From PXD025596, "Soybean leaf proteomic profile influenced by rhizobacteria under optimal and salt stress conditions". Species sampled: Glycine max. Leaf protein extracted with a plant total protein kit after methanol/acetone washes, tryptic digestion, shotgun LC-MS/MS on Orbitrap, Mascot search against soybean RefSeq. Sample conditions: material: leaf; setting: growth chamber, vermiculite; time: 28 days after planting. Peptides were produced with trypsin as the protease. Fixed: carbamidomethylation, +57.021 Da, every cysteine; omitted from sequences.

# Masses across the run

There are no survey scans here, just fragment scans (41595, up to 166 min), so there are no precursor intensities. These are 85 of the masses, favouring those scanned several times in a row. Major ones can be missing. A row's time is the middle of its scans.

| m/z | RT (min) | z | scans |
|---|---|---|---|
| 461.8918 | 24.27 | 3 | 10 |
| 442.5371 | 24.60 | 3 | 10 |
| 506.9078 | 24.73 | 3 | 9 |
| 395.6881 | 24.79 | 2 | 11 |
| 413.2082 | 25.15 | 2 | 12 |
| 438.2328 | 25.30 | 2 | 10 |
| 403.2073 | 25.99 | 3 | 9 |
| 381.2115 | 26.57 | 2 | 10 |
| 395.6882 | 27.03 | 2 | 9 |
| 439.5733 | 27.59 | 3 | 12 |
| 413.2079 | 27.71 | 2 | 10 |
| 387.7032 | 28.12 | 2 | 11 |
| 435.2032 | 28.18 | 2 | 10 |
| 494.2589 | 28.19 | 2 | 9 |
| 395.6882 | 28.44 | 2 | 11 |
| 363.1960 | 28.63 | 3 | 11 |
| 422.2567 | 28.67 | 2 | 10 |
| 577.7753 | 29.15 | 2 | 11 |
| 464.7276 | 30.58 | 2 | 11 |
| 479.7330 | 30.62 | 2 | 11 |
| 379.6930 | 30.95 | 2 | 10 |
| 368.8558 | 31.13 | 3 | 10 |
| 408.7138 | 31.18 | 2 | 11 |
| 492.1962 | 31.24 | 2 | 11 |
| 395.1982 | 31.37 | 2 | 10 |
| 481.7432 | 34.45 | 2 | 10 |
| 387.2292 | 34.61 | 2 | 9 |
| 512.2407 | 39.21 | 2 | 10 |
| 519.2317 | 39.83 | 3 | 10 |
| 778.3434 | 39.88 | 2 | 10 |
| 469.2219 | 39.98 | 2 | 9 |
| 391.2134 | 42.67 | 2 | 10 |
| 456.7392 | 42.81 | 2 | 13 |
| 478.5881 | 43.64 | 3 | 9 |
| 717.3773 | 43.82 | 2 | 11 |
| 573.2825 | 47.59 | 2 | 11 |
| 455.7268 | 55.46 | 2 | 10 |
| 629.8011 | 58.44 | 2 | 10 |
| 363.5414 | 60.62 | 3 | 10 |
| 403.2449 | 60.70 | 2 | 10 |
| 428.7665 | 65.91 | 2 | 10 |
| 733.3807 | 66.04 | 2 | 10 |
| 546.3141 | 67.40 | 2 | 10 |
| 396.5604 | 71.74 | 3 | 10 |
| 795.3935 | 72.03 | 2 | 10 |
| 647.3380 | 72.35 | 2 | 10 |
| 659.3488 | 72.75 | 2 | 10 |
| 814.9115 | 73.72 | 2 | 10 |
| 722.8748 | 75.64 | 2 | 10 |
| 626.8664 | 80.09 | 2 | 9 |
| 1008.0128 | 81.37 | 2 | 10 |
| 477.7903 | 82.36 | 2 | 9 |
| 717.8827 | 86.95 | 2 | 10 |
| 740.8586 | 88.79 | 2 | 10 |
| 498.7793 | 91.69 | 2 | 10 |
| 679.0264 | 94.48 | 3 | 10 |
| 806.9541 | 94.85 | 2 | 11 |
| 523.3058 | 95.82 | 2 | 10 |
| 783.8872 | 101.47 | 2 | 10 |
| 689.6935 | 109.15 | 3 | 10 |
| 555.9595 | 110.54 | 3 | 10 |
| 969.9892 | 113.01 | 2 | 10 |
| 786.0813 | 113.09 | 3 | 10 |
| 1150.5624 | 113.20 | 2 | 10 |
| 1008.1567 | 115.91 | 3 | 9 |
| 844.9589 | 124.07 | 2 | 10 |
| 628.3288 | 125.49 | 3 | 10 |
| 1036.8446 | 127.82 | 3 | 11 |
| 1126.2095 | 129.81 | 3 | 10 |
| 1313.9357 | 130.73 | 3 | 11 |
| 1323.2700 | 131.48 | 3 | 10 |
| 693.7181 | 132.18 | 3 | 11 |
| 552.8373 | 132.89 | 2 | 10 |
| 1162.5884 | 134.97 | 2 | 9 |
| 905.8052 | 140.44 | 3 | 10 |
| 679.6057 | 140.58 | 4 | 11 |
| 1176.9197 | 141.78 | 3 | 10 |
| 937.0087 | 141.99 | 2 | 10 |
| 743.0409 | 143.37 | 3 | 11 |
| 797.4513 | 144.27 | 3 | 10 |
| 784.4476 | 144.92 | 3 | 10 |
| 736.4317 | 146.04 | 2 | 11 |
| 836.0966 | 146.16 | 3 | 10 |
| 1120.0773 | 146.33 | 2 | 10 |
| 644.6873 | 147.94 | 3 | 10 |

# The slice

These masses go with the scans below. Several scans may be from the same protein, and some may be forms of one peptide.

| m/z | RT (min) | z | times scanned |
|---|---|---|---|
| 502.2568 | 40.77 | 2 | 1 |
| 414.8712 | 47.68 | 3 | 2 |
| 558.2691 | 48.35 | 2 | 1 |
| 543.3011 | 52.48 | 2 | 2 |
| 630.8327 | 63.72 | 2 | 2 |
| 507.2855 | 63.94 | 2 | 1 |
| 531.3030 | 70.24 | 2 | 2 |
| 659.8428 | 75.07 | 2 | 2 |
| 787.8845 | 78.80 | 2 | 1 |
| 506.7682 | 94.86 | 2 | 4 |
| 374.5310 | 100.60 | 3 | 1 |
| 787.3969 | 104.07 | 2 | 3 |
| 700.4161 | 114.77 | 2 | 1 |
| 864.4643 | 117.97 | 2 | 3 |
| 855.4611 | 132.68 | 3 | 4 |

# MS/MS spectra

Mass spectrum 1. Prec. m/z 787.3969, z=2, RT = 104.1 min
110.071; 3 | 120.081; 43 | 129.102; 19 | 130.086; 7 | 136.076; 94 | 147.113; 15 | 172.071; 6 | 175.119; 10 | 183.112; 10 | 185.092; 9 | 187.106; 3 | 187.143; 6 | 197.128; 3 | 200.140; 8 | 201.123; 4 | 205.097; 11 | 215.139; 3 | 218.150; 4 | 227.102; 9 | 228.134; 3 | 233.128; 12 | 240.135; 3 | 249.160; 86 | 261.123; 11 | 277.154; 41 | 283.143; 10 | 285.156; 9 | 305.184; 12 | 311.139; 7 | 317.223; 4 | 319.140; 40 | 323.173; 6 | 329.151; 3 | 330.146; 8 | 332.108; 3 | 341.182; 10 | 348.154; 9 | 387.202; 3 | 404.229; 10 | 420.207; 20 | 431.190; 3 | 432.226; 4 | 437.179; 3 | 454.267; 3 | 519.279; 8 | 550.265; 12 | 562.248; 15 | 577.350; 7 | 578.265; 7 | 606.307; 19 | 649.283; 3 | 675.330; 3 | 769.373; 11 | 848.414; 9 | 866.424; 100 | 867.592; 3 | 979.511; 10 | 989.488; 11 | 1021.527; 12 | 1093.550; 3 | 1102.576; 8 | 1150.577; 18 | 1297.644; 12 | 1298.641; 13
Fragment assignments:
* 147.113 = y1
* 218.150 = y2
* 305.184 = y3
* 420.207 = y4
* 519.279 = y5
* 606.307 = y6
* 769.373 = y7
* 866.424 = y8
* 979.511 = y9
* 1093.550 = y10
* 1150.577 = y11
* 1297.644 = y12
* 277.154 = b2
* 129.102 = y1-18
* 130.086 = y1-17
* 200.140 = y2-18
* 201.123 = y2-17
* 848.414 = y8-18
* 578.265 = b5-17
* 249.160 = a2
* 172.071 = internal GN
* 187.106 = internal SV
* 205.097 = internal FG
* 228.134 = internal NL
* 233.128 = internal PY-28
* 261.123 = internal PY
* 283.143 = internal YF-28
* 285.156 = internal GNL
* 311.139 = internal YF
* 319.140 = internal FGN
* 330.146 = internal PYS-18
* 348.154 = internal PYS
* 432.226 = internal FGNL
* 562.248 = internal PYSVD
* 649.283 = internal PYSVDS
* 120.081 = immonium F
* 136.076 = immonium Y
* 1298.641 = y12 13C
Best candidate: LYFGNLPYSVDSAK
Estimated confidence: 0.99

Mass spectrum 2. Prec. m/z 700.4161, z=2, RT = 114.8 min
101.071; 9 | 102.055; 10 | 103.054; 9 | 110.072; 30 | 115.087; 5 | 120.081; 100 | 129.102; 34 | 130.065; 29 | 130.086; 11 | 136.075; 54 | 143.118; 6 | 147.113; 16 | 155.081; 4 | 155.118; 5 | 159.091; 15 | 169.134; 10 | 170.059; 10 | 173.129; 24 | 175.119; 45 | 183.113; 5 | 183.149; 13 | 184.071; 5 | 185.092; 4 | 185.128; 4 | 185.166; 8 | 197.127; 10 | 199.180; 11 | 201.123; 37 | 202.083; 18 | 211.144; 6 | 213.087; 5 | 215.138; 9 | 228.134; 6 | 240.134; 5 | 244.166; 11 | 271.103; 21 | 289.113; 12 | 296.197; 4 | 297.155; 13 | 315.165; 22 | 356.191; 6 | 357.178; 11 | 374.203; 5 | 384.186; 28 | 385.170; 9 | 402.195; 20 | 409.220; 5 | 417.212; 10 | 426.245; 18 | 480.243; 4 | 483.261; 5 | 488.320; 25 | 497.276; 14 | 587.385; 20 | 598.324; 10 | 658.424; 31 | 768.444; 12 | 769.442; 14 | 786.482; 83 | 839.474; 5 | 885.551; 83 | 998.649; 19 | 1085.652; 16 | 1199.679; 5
Fragment assignments:
* 175.119 = y1
* 488.320 = y4
* 587.385 = y5
* 658.424 = y6
* 786.482 = y7
* 885.551 = y8
* 201.123 = b2
* 315.165 = b3
* 402.195 = b4
* 183.113 = b2-18
* 297.155 = b3-18
* 384.186 = b4-18
* 385.170 = b4-17
* 497.276 = b5-18
* 173.129 = a2
* 374.203 = a4
* 184.071 = internal SN-18
* 202.083 = internal SN
* 228.134 = internal VQ
* 271.103 = internal SNS-18
* 289.113 = internal SNS
* 101.071 = immonium Q
Best candidate: LSNSLVQAVSLLR
Estimated confidence: 0.99

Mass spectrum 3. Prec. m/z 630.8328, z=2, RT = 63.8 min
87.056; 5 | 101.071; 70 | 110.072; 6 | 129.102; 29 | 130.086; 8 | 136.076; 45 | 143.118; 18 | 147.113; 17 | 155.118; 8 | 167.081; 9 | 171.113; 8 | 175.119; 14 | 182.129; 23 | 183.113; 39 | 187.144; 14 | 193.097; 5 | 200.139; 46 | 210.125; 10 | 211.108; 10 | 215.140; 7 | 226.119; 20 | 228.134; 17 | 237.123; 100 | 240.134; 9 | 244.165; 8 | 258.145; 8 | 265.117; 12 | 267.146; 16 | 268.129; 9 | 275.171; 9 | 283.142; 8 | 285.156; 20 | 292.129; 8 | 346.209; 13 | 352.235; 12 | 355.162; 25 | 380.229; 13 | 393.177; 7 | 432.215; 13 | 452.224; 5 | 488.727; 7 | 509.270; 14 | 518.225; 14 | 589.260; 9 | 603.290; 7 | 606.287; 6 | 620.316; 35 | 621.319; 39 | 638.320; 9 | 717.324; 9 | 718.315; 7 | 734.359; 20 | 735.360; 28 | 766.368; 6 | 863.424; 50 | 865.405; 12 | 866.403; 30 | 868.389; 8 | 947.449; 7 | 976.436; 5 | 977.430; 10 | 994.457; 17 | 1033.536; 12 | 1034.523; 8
Fragment assignments:
* 147.113 = y1
* 275.171 = y2
* 346.209 = y3
* 509.270 = y4
* 638.320 = y5
* 766.368 = y6
* 863.424 = y7
* 432.215 = y7^2
* 1033.536 = y9
* 228.134 = b2
* 285.156 = b3
* 129.102 = y1-18
* 130.086 = y1-17
* 258.145 = y2-17
* 210.125 = b2-18
* 211.108 = b2-17
* 267.146 = b3-18
* 268.129 = b3-17
* 380.229 = b4-18
* 735.360 = b7-17
* 101.071 = a1
* 200.139 = a2
* 143.118 = internal GL-28
* 171.113 = internal GL
* 226.119 = internal PQ
* 355.162 = internal PQE
* 518.225 = internal PQEY
* 589.260 = internal PQEYA
* 717.324 = internal PQEYAQ
* 136.076 = immonium Y
Best candidate: QVGLPQEYAQK
Estimated confidence: 0.99
Further peaks fit a co-eluting peptide: TYQMNPANYR (2+, m/z 629.29): y1 175.119, b2 265.117, b3 393.177, y3 452.224, y5 620.316, y6 734.359

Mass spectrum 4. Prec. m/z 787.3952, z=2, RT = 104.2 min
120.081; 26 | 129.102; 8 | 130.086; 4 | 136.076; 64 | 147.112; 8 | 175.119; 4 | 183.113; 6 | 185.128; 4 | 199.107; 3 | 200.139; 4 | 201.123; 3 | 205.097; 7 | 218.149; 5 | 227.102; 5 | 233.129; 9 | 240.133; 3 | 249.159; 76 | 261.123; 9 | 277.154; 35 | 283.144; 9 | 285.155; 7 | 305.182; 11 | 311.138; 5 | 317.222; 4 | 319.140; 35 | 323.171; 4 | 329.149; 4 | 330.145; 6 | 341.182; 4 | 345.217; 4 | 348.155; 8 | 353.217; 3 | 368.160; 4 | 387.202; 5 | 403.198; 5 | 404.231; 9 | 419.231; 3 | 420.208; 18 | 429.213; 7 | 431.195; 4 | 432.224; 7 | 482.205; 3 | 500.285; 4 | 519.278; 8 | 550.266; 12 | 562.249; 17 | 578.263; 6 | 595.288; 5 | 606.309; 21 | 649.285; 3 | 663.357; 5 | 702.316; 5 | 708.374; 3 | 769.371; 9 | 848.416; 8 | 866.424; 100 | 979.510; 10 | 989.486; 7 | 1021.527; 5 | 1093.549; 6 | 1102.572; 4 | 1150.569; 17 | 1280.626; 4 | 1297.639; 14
The same precursor as scan 1 and at about the same time. The peaks in common include scan 1's y5, y6, y7, y8, y9, y10, y11 and y12.
Fragment assignments:
* 147.112 = y1
* 218.149 = y2
* 305.182 = y3
* 420.208 = y4
* 519.278 = y5
* 606.309 = y6
* 769.371 = y7
* 866.424 = y8
* 979.510 = y9
* 1093.549 = y10
* 1150.569 = y11
* 1297.639 = y12
* 277.154 = b2
* 595.288 = b5
* 708.374 = b6
* 129.102 = y1-18
* 130.086 = y1-17
* 200.139 = y2-18
* 201.123 = y2-17
* 848.416 = y8-18
* 578.263 = b5-17
* 249.159 = a2
* 205.097 = internal FG
* 233.129 = internal PY-28
* 261.123 = internal PY
* 283.144 = internal YF-28
* 285.155 = internal GNL
* 311.138 = internal YF
* 319.140 = internal FGN
* 330.145 = internal PYS-18
* 348.155 = internal PYS
* 368.160 = internal YFG
* 432.224 = internal FGNL
* 482.205 = internal YFGN
* 562.249 = internal PYSVD
* 649.285 = internal PYSVDS
* 120.081 = immonium F
* 136.076 = immonium Y
Best candidate: LYFGNLPYSVDSAK
Estimated confidence: 0.99

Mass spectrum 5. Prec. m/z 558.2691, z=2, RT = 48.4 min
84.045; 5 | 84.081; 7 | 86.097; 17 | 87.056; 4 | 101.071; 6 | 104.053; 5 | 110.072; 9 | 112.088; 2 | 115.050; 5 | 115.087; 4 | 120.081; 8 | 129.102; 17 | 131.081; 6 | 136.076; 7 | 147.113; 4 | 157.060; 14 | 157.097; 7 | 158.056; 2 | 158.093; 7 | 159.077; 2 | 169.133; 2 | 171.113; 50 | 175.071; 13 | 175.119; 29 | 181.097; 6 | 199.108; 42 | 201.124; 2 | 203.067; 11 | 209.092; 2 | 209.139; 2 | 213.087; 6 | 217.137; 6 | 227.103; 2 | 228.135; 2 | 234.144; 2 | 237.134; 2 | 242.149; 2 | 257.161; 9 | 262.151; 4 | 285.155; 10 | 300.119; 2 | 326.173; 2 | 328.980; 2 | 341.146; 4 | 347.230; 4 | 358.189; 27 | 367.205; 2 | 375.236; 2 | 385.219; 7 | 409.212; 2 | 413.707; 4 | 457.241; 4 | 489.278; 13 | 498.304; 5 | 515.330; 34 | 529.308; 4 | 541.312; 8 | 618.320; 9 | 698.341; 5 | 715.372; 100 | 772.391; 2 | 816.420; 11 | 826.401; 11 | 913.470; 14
Fragment assignments:
* 175.119 = y1
* 262.151 = y2
* 375.236 = y3
* 489.278 = y4
* 618.320 = y5
* 715.372 = y6
* 358.189 = y6^2
* 816.420 = y7
* 913.470 = y8
* 457.241 = y8^2
* 203.067 = b2
* 300.119 = b3
* 158.093 = y1-17
* 698.341 = y6-17
* 175.071 = a2
* 171.113 = internal PT-28
* 181.097 = internal PT-18
* 199.108 = internal PT
* 201.124 = internal LS
* 209.092 = internal PE-18
* 213.087 = internal DP
* 227.103 = internal PE
* 228.135 = internal NL
* 341.146 = internal PEN
* 84.045 = immonium E-18
* 86.097 = immonium L/I
* 87.056 = immonium N
* 112.088 = immonium R-17
Best candidate: SDPTPENLSR
Estimated confidence: 0.99

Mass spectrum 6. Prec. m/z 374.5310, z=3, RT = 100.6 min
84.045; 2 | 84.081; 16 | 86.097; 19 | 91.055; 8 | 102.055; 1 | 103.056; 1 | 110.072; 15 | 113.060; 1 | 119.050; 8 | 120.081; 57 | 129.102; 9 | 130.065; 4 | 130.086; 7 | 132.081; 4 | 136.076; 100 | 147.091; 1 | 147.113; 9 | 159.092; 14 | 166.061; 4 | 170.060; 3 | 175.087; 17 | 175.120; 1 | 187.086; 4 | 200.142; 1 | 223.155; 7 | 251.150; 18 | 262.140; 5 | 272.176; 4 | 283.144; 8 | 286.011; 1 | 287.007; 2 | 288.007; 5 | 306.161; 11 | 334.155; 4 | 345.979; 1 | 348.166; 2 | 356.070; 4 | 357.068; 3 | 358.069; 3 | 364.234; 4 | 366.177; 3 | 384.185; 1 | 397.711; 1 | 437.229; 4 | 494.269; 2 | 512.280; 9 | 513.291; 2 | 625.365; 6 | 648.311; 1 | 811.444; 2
Fragment assignments:
* 147.113 = y1
* 262.140 = y2
* 512.280 = y4
* 625.365 = y5
* 811.444 = y6
* 129.102 = y1-18
* 130.086 = y1-17
* 494.269 = y4-18
* 397.711 = y6-17^2
* 283.144 = a2
* 223.155 = internal IH-28
* 251.150 = internal IH
* 306.161 = internal FW-28
* 334.155 = internal FW
* 364.234 = internal IHL
* 366.177 = internal HLD
* 437.229 = internal WIH
* 84.081 = immonium K-17
* 86.097 = immonium L/I
* 110.072 = immonium H
* 120.081 = immonium F
* 136.076 = immonium Y
* 159.092 = immonium W
Best candidate: YFWIHLDK
Estimated confidence: 0.90

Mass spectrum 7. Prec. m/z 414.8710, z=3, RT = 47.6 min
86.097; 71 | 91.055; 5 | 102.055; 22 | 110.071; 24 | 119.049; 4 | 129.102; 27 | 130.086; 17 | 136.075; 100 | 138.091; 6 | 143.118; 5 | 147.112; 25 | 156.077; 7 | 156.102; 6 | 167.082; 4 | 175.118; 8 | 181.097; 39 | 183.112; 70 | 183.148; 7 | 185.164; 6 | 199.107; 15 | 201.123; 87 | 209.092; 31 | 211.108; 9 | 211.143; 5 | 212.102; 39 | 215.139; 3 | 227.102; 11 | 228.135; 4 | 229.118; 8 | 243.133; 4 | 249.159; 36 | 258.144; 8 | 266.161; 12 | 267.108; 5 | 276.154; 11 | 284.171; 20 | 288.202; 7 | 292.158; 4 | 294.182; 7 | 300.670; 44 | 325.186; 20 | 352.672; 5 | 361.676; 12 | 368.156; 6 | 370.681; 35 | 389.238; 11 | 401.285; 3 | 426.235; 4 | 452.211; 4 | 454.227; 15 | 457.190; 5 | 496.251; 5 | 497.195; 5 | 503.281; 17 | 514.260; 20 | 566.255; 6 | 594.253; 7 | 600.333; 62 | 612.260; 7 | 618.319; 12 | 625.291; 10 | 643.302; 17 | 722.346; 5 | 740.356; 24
Fragment assignments:
* 147.112 = y1
* 284.171 = y2
* 514.260 = y4
* 643.302 = y5
* 740.356 = y6
* 370.681 = y6^2
* 452.211 = y7^2
* 227.102 = b2
* 129.102 = y1-18
* 130.086 = y1-17
* 266.161 = y2-18
* 496.251 = y4-18
* 625.291 = y5-18
* 722.346 = y6-18
* 361.676 = y6-18^2
* 209.092 = b2-18
* 102.055 = a1
* 199.107 = a2
* 183.148 = internal PL-28
* 211.143 = internal PL
* 267.108 = internal EH
* 368.156 = internal TEH
* 457.190 = internal PETE
* 497.195 = internal ETEH
* 594.253 = internal PETEH
* 86.097 = immonium L/I
* 110.071 = immonium H
* 136.075 = immonium Y
Best candidate: EPLYPETEHK
Estimated confidence: 0.99

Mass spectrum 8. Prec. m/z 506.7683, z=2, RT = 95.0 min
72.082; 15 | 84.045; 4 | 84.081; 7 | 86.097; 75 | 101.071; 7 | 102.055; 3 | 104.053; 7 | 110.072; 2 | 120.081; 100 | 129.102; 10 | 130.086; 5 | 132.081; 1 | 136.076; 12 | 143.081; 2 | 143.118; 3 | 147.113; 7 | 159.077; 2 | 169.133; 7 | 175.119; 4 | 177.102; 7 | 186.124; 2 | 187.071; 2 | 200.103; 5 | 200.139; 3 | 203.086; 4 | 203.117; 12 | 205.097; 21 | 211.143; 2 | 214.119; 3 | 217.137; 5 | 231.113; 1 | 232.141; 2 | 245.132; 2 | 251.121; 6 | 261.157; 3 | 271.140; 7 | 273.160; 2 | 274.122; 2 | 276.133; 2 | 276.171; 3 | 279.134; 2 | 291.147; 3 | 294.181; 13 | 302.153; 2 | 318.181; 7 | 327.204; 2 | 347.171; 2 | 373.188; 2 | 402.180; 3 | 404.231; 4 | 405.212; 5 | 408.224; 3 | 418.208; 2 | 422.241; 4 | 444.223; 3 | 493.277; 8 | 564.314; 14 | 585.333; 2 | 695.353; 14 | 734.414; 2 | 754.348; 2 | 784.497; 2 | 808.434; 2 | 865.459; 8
Fragment assignments:
* 147.113 = y1
* 294.181 = y2
* 422.241 = y3
* 493.277 = y4
* 564.314 = y5
* 695.353 = y6
* 808.434 = y7
* 865.459 = y8
* 205.097 = b2
* 318.181 = b3
* 129.102 = y1-18
* 130.086 = y1-17
* 276.171 = y2-18
* 404.231 = y3-18
* 405.212 = y3-17
* 177.102 = a2
* 143.081 = internal AA
* 200.103 = internal AQ
* 203.086 = internal MA
* 217.137 = internal LM-28
* 245.132 = internal LM
* 271.140 = internal AAQ
* 274.122 = internal MAA
* 276.133 = internal QF
* 302.153 = internal GLM
* 347.171 = internal AQF
* 373.188 = internal GLMA
* 402.180 = internal MAAQ
* 418.208 = internal AAQF
* 84.045 = immonium Q-17
* 84.081 = immonium K-17
* 86.097 = immonium L/I
* 101.071 = immonium Q
* 104.053 = immonium M
* 120.081 = immonium F
Best candidate: FGLMAAQFK
Estimated confidence: 0.99

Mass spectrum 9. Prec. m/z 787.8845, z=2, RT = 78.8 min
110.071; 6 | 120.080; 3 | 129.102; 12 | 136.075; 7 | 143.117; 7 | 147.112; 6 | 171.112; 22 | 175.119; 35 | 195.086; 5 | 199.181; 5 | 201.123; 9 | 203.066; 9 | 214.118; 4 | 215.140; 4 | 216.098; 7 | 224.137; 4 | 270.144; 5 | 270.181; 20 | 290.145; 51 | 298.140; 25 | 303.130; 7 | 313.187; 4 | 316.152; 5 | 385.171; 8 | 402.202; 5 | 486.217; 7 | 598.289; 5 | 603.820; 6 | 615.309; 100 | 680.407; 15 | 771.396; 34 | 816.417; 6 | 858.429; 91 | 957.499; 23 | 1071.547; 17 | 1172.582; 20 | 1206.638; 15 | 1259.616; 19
Fragment assignments:
* 175.119 = y1
* 290.145 = y2
* 615.309 = y5
* 771.396 = y7
* 858.429 = y8
* 957.499 = y9
* 1071.547 = y10
* 1172.582 = y11
* 1259.616 = y12
* 203.066 = b2
* 316.152 = b3
* 298.140 = b3-18
* 385.171 = b4-18
* 486.217 = b5-18
* 201.123 = internal SL
* 214.118 = internal NV
* 216.098 = internal TN
* 303.130 = internal STN
Best candidate: DSLSTNVSGVPLDDR
Estimated confidence: 0.99

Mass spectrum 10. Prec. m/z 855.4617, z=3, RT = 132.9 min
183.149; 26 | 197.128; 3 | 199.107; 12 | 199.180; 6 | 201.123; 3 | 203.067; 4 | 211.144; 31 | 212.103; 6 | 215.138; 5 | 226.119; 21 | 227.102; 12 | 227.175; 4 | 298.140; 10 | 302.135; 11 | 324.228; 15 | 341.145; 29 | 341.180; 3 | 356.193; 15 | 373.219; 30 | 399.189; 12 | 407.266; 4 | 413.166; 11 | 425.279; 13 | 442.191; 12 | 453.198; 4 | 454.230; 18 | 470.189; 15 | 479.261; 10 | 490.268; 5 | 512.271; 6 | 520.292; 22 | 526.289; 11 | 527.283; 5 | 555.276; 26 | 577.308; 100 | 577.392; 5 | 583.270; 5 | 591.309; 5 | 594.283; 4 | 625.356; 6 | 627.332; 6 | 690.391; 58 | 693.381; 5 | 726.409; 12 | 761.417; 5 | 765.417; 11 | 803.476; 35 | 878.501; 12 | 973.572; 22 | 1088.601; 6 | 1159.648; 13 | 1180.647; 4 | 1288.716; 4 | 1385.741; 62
Fragment assignments:
* 373.219 = y3
* 520.292 = y4
* 577.308 = y5
* 690.391 = y6
* 803.476 = y7
* 973.572 = y9
* 1088.601 = y10
* 1159.648 = y11
* 1385.741 = y13
* 693.381 = y13^2
* 203.067 = b2
* 302.135 = b3
* 399.189 = b4
* 512.271 = b5
* 625.356 = b6
* 726.409 = b7
* 356.193 = y3-17
* 183.149 = internal PI-28
* 197.128 = internal VP
* 199.107 = internal TP
* 199.180 = internal II-28
* 211.144 = internal PI
* 212.103 = internal PN
* 215.138 = internal IT
* 227.102 = internal PE
* 227.175 = internal II
* 298.140 = internal PEA
* 324.228 = internal PII
* 341.145 = internal PNE
* 413.166 = internal PEAD
* 425.279 = internal PIIT
* 442.191 = internal TPNE
* 454.230 = internal PNEL
* 470.189 = internal PEADG
* 583.270 = internal PEADGL
Best candidate: SDVPIITPNELPEADGLLLGFPTR
Estimated confidence: 0.99

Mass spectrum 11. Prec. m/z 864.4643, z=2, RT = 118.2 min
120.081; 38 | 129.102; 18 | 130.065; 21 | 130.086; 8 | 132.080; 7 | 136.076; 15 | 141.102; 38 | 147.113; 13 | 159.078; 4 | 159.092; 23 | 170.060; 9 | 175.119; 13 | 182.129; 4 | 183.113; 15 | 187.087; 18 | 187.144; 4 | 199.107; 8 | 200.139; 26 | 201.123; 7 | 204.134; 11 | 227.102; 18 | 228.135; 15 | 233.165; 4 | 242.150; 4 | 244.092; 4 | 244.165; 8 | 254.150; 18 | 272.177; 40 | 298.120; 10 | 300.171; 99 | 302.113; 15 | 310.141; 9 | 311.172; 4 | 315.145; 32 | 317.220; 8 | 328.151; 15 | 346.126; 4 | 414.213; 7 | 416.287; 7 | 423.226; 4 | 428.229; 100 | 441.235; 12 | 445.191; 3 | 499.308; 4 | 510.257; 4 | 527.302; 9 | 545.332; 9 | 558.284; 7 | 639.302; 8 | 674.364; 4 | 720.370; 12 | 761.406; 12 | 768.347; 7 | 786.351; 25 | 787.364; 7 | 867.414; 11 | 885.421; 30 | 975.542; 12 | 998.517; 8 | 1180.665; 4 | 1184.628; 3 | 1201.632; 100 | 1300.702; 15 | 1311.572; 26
Fragment assignments:
* 147.113 = y1
* 204.134 = y2
* 317.220 = y3
* 416.287 = y4
* 545.332 = y5
* 761.406 = y7
* 975.542 = y9
* 1201.632 = y11
* 1300.702 = y12
* 300.171 = b2
* 428.229 = b3
* 527.302 = b4
* 129.102 = y1-18
* 130.086 = y1-17
* 272.177 = a2
* 183.113 = internal LS-18
* 199.107 = internal PE-28
* 200.139 = internal QV-28
* 201.123 = internal LS
* 227.102 = internal PE
* 228.135 = internal QV
* 310.141 = internal PET-18
* 315.145 = internal WQ
* 328.151 = internal PET
* 346.126 = internal SEE
* 414.213 = internal WQV
* 441.235 = internal PETL
* 445.191 = internal SEEV
* 159.092 = immonium W
Best candidate: LWQVPETLSEEVLGK
Estimated confidence: 0.99

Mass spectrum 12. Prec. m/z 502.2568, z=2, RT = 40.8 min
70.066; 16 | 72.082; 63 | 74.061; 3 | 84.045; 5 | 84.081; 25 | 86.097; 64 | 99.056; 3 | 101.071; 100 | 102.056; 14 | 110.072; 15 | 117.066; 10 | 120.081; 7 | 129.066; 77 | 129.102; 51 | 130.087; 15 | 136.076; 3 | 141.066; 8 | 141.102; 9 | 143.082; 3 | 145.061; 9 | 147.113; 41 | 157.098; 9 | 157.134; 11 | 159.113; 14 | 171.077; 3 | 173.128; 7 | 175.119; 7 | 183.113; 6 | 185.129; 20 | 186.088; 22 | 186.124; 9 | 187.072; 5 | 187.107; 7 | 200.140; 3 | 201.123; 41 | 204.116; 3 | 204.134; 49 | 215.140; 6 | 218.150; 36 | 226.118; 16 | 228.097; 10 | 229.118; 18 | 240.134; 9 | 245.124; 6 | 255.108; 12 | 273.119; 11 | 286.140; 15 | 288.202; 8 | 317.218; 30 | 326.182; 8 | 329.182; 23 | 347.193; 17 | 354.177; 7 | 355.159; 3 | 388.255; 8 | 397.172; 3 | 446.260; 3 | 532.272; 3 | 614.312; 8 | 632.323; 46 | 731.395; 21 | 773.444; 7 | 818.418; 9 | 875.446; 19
Fragment assignments:
* 147.113 = y1
* 218.150 = y2
* 347.193 = y3
* 446.260 = y4
* 632.323 = y6
* 731.395 = y7
* 818.418 = y8
* 875.446 = y9
* 129.066 = b2
* 186.088 = b3
* 273.119 = b4
* 129.102 = y1-18
* 130.087 = y1-17
* 200.140 = y2-18
* 201.123 = y2-17
* 329.182 = y3-18
* 614.312 = y6-18
* 255.108 = b4-18
* 354.177 = b5-18
* 101.071 = a2
* 245.124 = a4
* 117.066 = internal GS-28
* 145.061 = internal GS
* 157.098 = internal GV
* 159.113 = internal SV-28
* 187.072 = internal EG
* 187.107 = internal SV
* 229.118 = internal VE
* 286.140 = internal VEG
* 72.082 = immonium V
* 84.045 = immonium E-18
* 84.081 = immonium K-17
* 102.056 = immonium E
Best candidate: GAGSVEGVEAK
Estimated confidence: 0.99

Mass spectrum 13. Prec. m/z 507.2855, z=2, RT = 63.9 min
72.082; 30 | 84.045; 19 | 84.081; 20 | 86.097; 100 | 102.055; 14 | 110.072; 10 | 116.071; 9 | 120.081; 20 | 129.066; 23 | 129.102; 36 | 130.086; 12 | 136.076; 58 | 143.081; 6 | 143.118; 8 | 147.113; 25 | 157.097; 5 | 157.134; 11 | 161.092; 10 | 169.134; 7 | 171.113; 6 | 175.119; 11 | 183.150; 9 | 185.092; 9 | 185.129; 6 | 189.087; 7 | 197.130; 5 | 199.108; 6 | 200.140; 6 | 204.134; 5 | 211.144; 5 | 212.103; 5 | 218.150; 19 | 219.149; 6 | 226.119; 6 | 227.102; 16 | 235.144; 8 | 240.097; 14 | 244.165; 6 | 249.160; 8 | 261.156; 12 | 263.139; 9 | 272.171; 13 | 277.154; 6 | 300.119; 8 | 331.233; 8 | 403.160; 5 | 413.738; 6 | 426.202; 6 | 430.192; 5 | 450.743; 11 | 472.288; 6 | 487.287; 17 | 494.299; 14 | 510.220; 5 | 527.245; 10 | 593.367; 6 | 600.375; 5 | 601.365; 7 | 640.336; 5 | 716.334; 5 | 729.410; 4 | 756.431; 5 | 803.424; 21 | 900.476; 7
Fragment assignments:
* 147.113 = y1
* 261.156 = y2
* 601.365 = y5
* 803.424 = y7
* 900.476 = y8
* 450.743 = y8^2
* 211.144 = b2
* 640.336 = b6
* 129.102 = y1-18
* 130.086 = y1-17
* 183.150 = a2
* 300.119 = internal PSD
* 430.192 = internal SDLN
* 527.245 = internal PSDLN
* 84.081 = immonium K-17
* 86.097 = immonium L/I
Best candidate: IPSDLNINK
Estimated confidence: 0.99
Further peaks fit a co-eluting peptide: EQYVYLAK (2+, m/z 507.27): y2 218.150, y3 331.233, y4 494.299, y5 593.367, y6 756.431

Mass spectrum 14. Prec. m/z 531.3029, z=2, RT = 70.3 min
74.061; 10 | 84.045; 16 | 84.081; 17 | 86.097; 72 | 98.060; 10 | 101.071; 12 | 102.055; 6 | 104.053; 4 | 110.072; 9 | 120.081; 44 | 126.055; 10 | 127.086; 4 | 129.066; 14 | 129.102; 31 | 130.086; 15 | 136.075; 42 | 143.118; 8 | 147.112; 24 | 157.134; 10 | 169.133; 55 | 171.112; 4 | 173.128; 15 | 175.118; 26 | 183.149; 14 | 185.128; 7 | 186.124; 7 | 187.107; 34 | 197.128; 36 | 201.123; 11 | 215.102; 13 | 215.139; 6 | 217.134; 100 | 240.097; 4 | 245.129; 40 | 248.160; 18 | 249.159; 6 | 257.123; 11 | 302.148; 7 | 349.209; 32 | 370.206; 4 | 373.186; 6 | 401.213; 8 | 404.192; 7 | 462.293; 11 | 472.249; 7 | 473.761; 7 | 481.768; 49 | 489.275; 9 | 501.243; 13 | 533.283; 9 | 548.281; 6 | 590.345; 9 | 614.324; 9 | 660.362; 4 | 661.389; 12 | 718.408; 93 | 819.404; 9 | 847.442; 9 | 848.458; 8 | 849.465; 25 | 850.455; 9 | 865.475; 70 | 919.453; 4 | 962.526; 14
Fragment assignments:
* 147.112 = y1
* 248.160 = y2
* 349.209 = y3
* 462.293 = y4
* 590.345 = y5
* 661.389 = y6
* 718.408 = y7
* 865.475 = y8
* 962.526 = y9
* 481.768 = y9^2
* 197.128 = b2
* 401.213 = b4
* 472.249 = b5
* 129.102 = y1-18
* 130.086 = y1-17
* 848.458 = y8-17
* 169.133 = a2
* 129.066 = internal GA
* 215.139 = internal IT
* 217.134 = internal PF-28
* 245.129 = internal PF
* 257.123 = internal GAQ
* 302.148 = internal PFG
* 370.206 = internal GAQI
* 373.186 = internal PFGA
* 404.192 = internal FGAQ
* 501.243 = internal PFGAQ
* 614.324 = internal PFGAQI
* 74.061 = immonium T
* 84.045 = immonium Q-17
* 84.081 = immonium K-17
* 86.097 = immonium L/I
* 101.071 = immonium Q
* 120.081 = immonium F
Best candidate: VPFGAQITTK
Estimated confidence: 0.99

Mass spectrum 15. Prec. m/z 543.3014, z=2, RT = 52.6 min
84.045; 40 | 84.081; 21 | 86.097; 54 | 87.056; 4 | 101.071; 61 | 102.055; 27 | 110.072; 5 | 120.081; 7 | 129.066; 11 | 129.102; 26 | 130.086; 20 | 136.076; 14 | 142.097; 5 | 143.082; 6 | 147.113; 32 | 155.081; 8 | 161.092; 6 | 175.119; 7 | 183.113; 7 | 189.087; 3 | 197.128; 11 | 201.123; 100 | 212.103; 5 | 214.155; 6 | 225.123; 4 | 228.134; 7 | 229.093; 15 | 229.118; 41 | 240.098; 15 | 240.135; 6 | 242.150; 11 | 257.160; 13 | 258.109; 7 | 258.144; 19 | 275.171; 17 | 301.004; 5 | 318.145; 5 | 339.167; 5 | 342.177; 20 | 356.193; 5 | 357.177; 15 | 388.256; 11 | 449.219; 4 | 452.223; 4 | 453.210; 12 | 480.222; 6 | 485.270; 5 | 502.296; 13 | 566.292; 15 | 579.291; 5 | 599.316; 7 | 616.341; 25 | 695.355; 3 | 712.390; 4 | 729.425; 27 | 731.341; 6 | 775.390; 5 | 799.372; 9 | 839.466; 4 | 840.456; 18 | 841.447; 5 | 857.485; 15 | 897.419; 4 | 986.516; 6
Fragment assignments:
* 147.113 = y1
* 275.171 = y2
* 388.256 = y3
* 502.296 = y4
* 616.341 = y5
* 729.425 = y6
* 857.485 = y7
* 229.118 = b2
* 357.177 = b3
* 129.102 = y1-18
* 130.086 = y1-17
* 257.160 = y2-18
* 258.144 = y2-17
* 485.270 = y4-17
* 599.316 = y5-17
* 840.456 = y7-17
* 339.167 = b3-18
* 566.292 = b5-18
* 201.123 = a2
* 214.155 = internal QL-28
* 228.134 = internal LN
* 229.093 = internal NN
* 240.098 = internal EQ-18
* 242.150 = internal QL
* 258.109 = internal EQ
* 342.177 = internal LNN
* 356.193 = internal QLN
* 84.045 = immonium E-18
* 84.081 = immonium K-17
* 86.097 = immonium L/I
* 87.056 = immonium N
* 101.071 = immonium Q
* 102.055 = immonium E
Best candidate: VEQLNNLQK
Estimated confidence: 0.99

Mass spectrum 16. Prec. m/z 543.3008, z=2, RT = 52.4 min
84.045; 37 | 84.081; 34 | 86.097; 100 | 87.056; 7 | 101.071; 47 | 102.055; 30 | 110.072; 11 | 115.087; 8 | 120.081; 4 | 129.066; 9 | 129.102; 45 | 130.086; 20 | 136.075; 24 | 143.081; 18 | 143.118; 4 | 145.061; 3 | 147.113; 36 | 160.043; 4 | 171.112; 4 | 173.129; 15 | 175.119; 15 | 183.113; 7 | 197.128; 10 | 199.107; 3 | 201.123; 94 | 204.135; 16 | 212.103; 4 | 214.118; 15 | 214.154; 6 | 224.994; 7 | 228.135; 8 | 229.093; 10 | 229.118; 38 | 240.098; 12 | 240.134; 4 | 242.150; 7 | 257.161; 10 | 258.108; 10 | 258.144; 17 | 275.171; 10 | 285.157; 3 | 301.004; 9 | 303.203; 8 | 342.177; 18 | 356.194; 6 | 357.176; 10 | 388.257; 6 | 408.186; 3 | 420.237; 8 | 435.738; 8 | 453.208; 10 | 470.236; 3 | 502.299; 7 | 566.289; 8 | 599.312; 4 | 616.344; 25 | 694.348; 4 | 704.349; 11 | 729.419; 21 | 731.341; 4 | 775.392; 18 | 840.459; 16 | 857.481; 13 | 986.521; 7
Same precursor as scan 15 and at about the same time. The peaks in common include that scan's b3, y1, y2, y3, y4, y5, y6 and y7.
Fragment assignments:
* 147.113 = y1
* 275.171 = y2
* 388.257 = y3
* 502.299 = y4
* 616.344 = y5
* 729.419 = y6
* 857.481 = y7
* 986.521 = y8
* 229.118 = b2
* 357.176 = b3
* 129.102 = y1-18
* 130.086 = y1-17
* 257.161 = y2-18
* 258.144 = y2-17
* 599.312 = y5-17
* 840.459 = y7-17
* 566.289 = b5-18
* 201.123 = a2
* 214.154 = internal QL-28
* 228.135 = internal LN
* 229.093 = internal NN
* 240.098 = internal EQ-18
* 242.150 = internal QL
* 258.108 = internal EQ
* 342.177 = internal LNN
* 356.194 = internal QLN
* 470.236 = internal QLNN
* 84.045 = immonium E-18
* 84.081 = immonium K-17
* 86.097 = immonium L/I
* 87.056 = immonium N
* 101.071 = immonium Q
* 102.055 = immonium E
Best candidate: VEQLNNLQK
Estimated confidence: 0.99

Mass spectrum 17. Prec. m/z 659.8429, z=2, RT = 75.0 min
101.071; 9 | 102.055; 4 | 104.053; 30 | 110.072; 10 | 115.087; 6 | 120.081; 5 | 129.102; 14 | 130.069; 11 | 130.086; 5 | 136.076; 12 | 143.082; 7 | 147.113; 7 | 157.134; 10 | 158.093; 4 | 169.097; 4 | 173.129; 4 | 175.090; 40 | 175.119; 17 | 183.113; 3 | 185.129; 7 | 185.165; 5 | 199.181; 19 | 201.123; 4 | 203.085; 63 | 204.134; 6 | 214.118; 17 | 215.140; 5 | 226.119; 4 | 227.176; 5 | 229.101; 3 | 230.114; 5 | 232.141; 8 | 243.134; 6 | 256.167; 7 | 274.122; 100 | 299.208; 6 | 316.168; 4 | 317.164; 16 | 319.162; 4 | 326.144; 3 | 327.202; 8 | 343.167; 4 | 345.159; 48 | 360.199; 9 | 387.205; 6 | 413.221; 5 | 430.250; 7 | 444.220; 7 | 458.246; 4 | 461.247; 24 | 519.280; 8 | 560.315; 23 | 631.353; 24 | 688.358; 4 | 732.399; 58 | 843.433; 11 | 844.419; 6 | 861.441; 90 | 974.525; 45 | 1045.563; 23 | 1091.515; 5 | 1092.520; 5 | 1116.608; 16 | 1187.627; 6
Fragment assignments:
* 175.119 = y1
* 232.141 = y2
* 360.199 = y3
* 461.247 = y4
* 560.315 = y5
* 631.353 = y6
* 732.399 = y7
* 861.441 = y8
* 974.525 = y9
* 1045.563 = y10
* 1116.608 = y11
* 203.085 = b2
* 274.122 = b3
* 345.159 = b4
* 458.246 = b5
* 158.093 = y1-17
* 444.220 = y4-17
* 843.433 = y8-18
* 844.419 = y8-17
* 175.090 = a2
* 317.164 = a4
* 430.250 = a5
* 115.087 = internal AA-28
* 143.082 = internal AA
* 157.134 = internal AI-28
* 173.129 = internal VT-28
* 183.113 = internal VT-18
* 185.129 = internal AI
* 201.123 = internal VT
* 214.118 = internal AAA
* 215.140 = internal IE-28
* 230.114 = internal TQ
* 243.134 = internal IE
* 256.167 = internal AAI
* 327.202 = internal AAAI
* 101.071 = immonium Q
* 102.055 = immonium E
* 104.053 = immonium M
Best candidate: MAAAIETAVTQGR
Estimated confidence: 0.99

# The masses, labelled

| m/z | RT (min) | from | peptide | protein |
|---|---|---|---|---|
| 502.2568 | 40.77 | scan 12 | GAGSVEGVEAK | a variant or close relative of NAD(P)H dehydrogenase (quinone) (C6TD38) |
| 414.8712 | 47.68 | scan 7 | EPLYPETEHK | RRM domain-containing protein (C6TJX8) |
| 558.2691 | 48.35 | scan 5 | SDPTPENLSR | Protein TIC110, chloroplastic (I1MBI6) |
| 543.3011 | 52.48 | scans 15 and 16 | VEQLNNLQK | Protein TIC110, chloroplastic (I1MBI6) |
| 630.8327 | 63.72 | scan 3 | QVGLPQEYAQK | Protein TIC110, chloroplastic (I1MBI6) |
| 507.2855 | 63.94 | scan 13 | IPSDLNINK | Protein TIC110, chloroplastic (I1MBI6) |
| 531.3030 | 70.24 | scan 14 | VPFGAQITTK | Protein TIC110, chloroplastic (I1MBI6) |
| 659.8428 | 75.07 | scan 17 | MAAAIETAVTQGR | Protein TIC110, chloroplastic (I1MBI6) |
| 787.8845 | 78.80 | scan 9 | DSLSTNVSGVPLDDR | 4-(cytidine 5'-diphospho)-2-C-methyl-D-erythritol kinase (K7LXA6) |
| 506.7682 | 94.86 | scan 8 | FGLMAAQFK | NAD(P)H dehydrogenase (quinone) (C6TD38) |
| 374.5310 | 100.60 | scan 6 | YFWIHLDK | 4-(cytidine 5'-diphospho)-2-C-methyl-D-erythritol kinase (K7LXA6) |
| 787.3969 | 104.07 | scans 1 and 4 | LYFGNLPYSVDSAK | RRM domain-containing protein (C6TJX8) |
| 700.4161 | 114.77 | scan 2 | LSNSLVQAVSLLR | Protein TIC110, chloroplastic (I1MBI6) |
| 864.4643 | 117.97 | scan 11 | LWQVPETLSEEVLGK | a variant or close relative of NAD(P)H dehydrogenase (quinone) (C6TD38) |
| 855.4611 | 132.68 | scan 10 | SDVPIITPNELPEADGLLLGFPTR | NAD(P)H dehydrogenase (quinone) (C6TD38) |

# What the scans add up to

- Scans 1, 4 and 7: 2 peptides of RRM domain-containing protein (LOC100820203, C6TJX8). These scans cover residues 119-132 and 200-209 of its 289 residues.
- Scans 2, 3, 5, 13, 14, 15, 16 and 17: 7 peptides of Protein TIC110, chloroplastic (LOC100810630, I1MBI6). These scans cover residues 718-727, 780-799, 809-821, 874-882, 897-909 and 953-962 of its 996 residues.
- Scans 6 and 9: 2 peptides of 4-(cytidine 5'-diphospho)-2-C-methyl-D-erythritol kinase (LOC100779074, K7LXA6). These scans cover residues 137-151 and 170-177 of its 396 residues.
- Scans 8, 10, 11 and 12: 4 peptides of NAD(P)H dehydrogenase (quinone) (LOC100805113, C6TD38) or of its close relatives.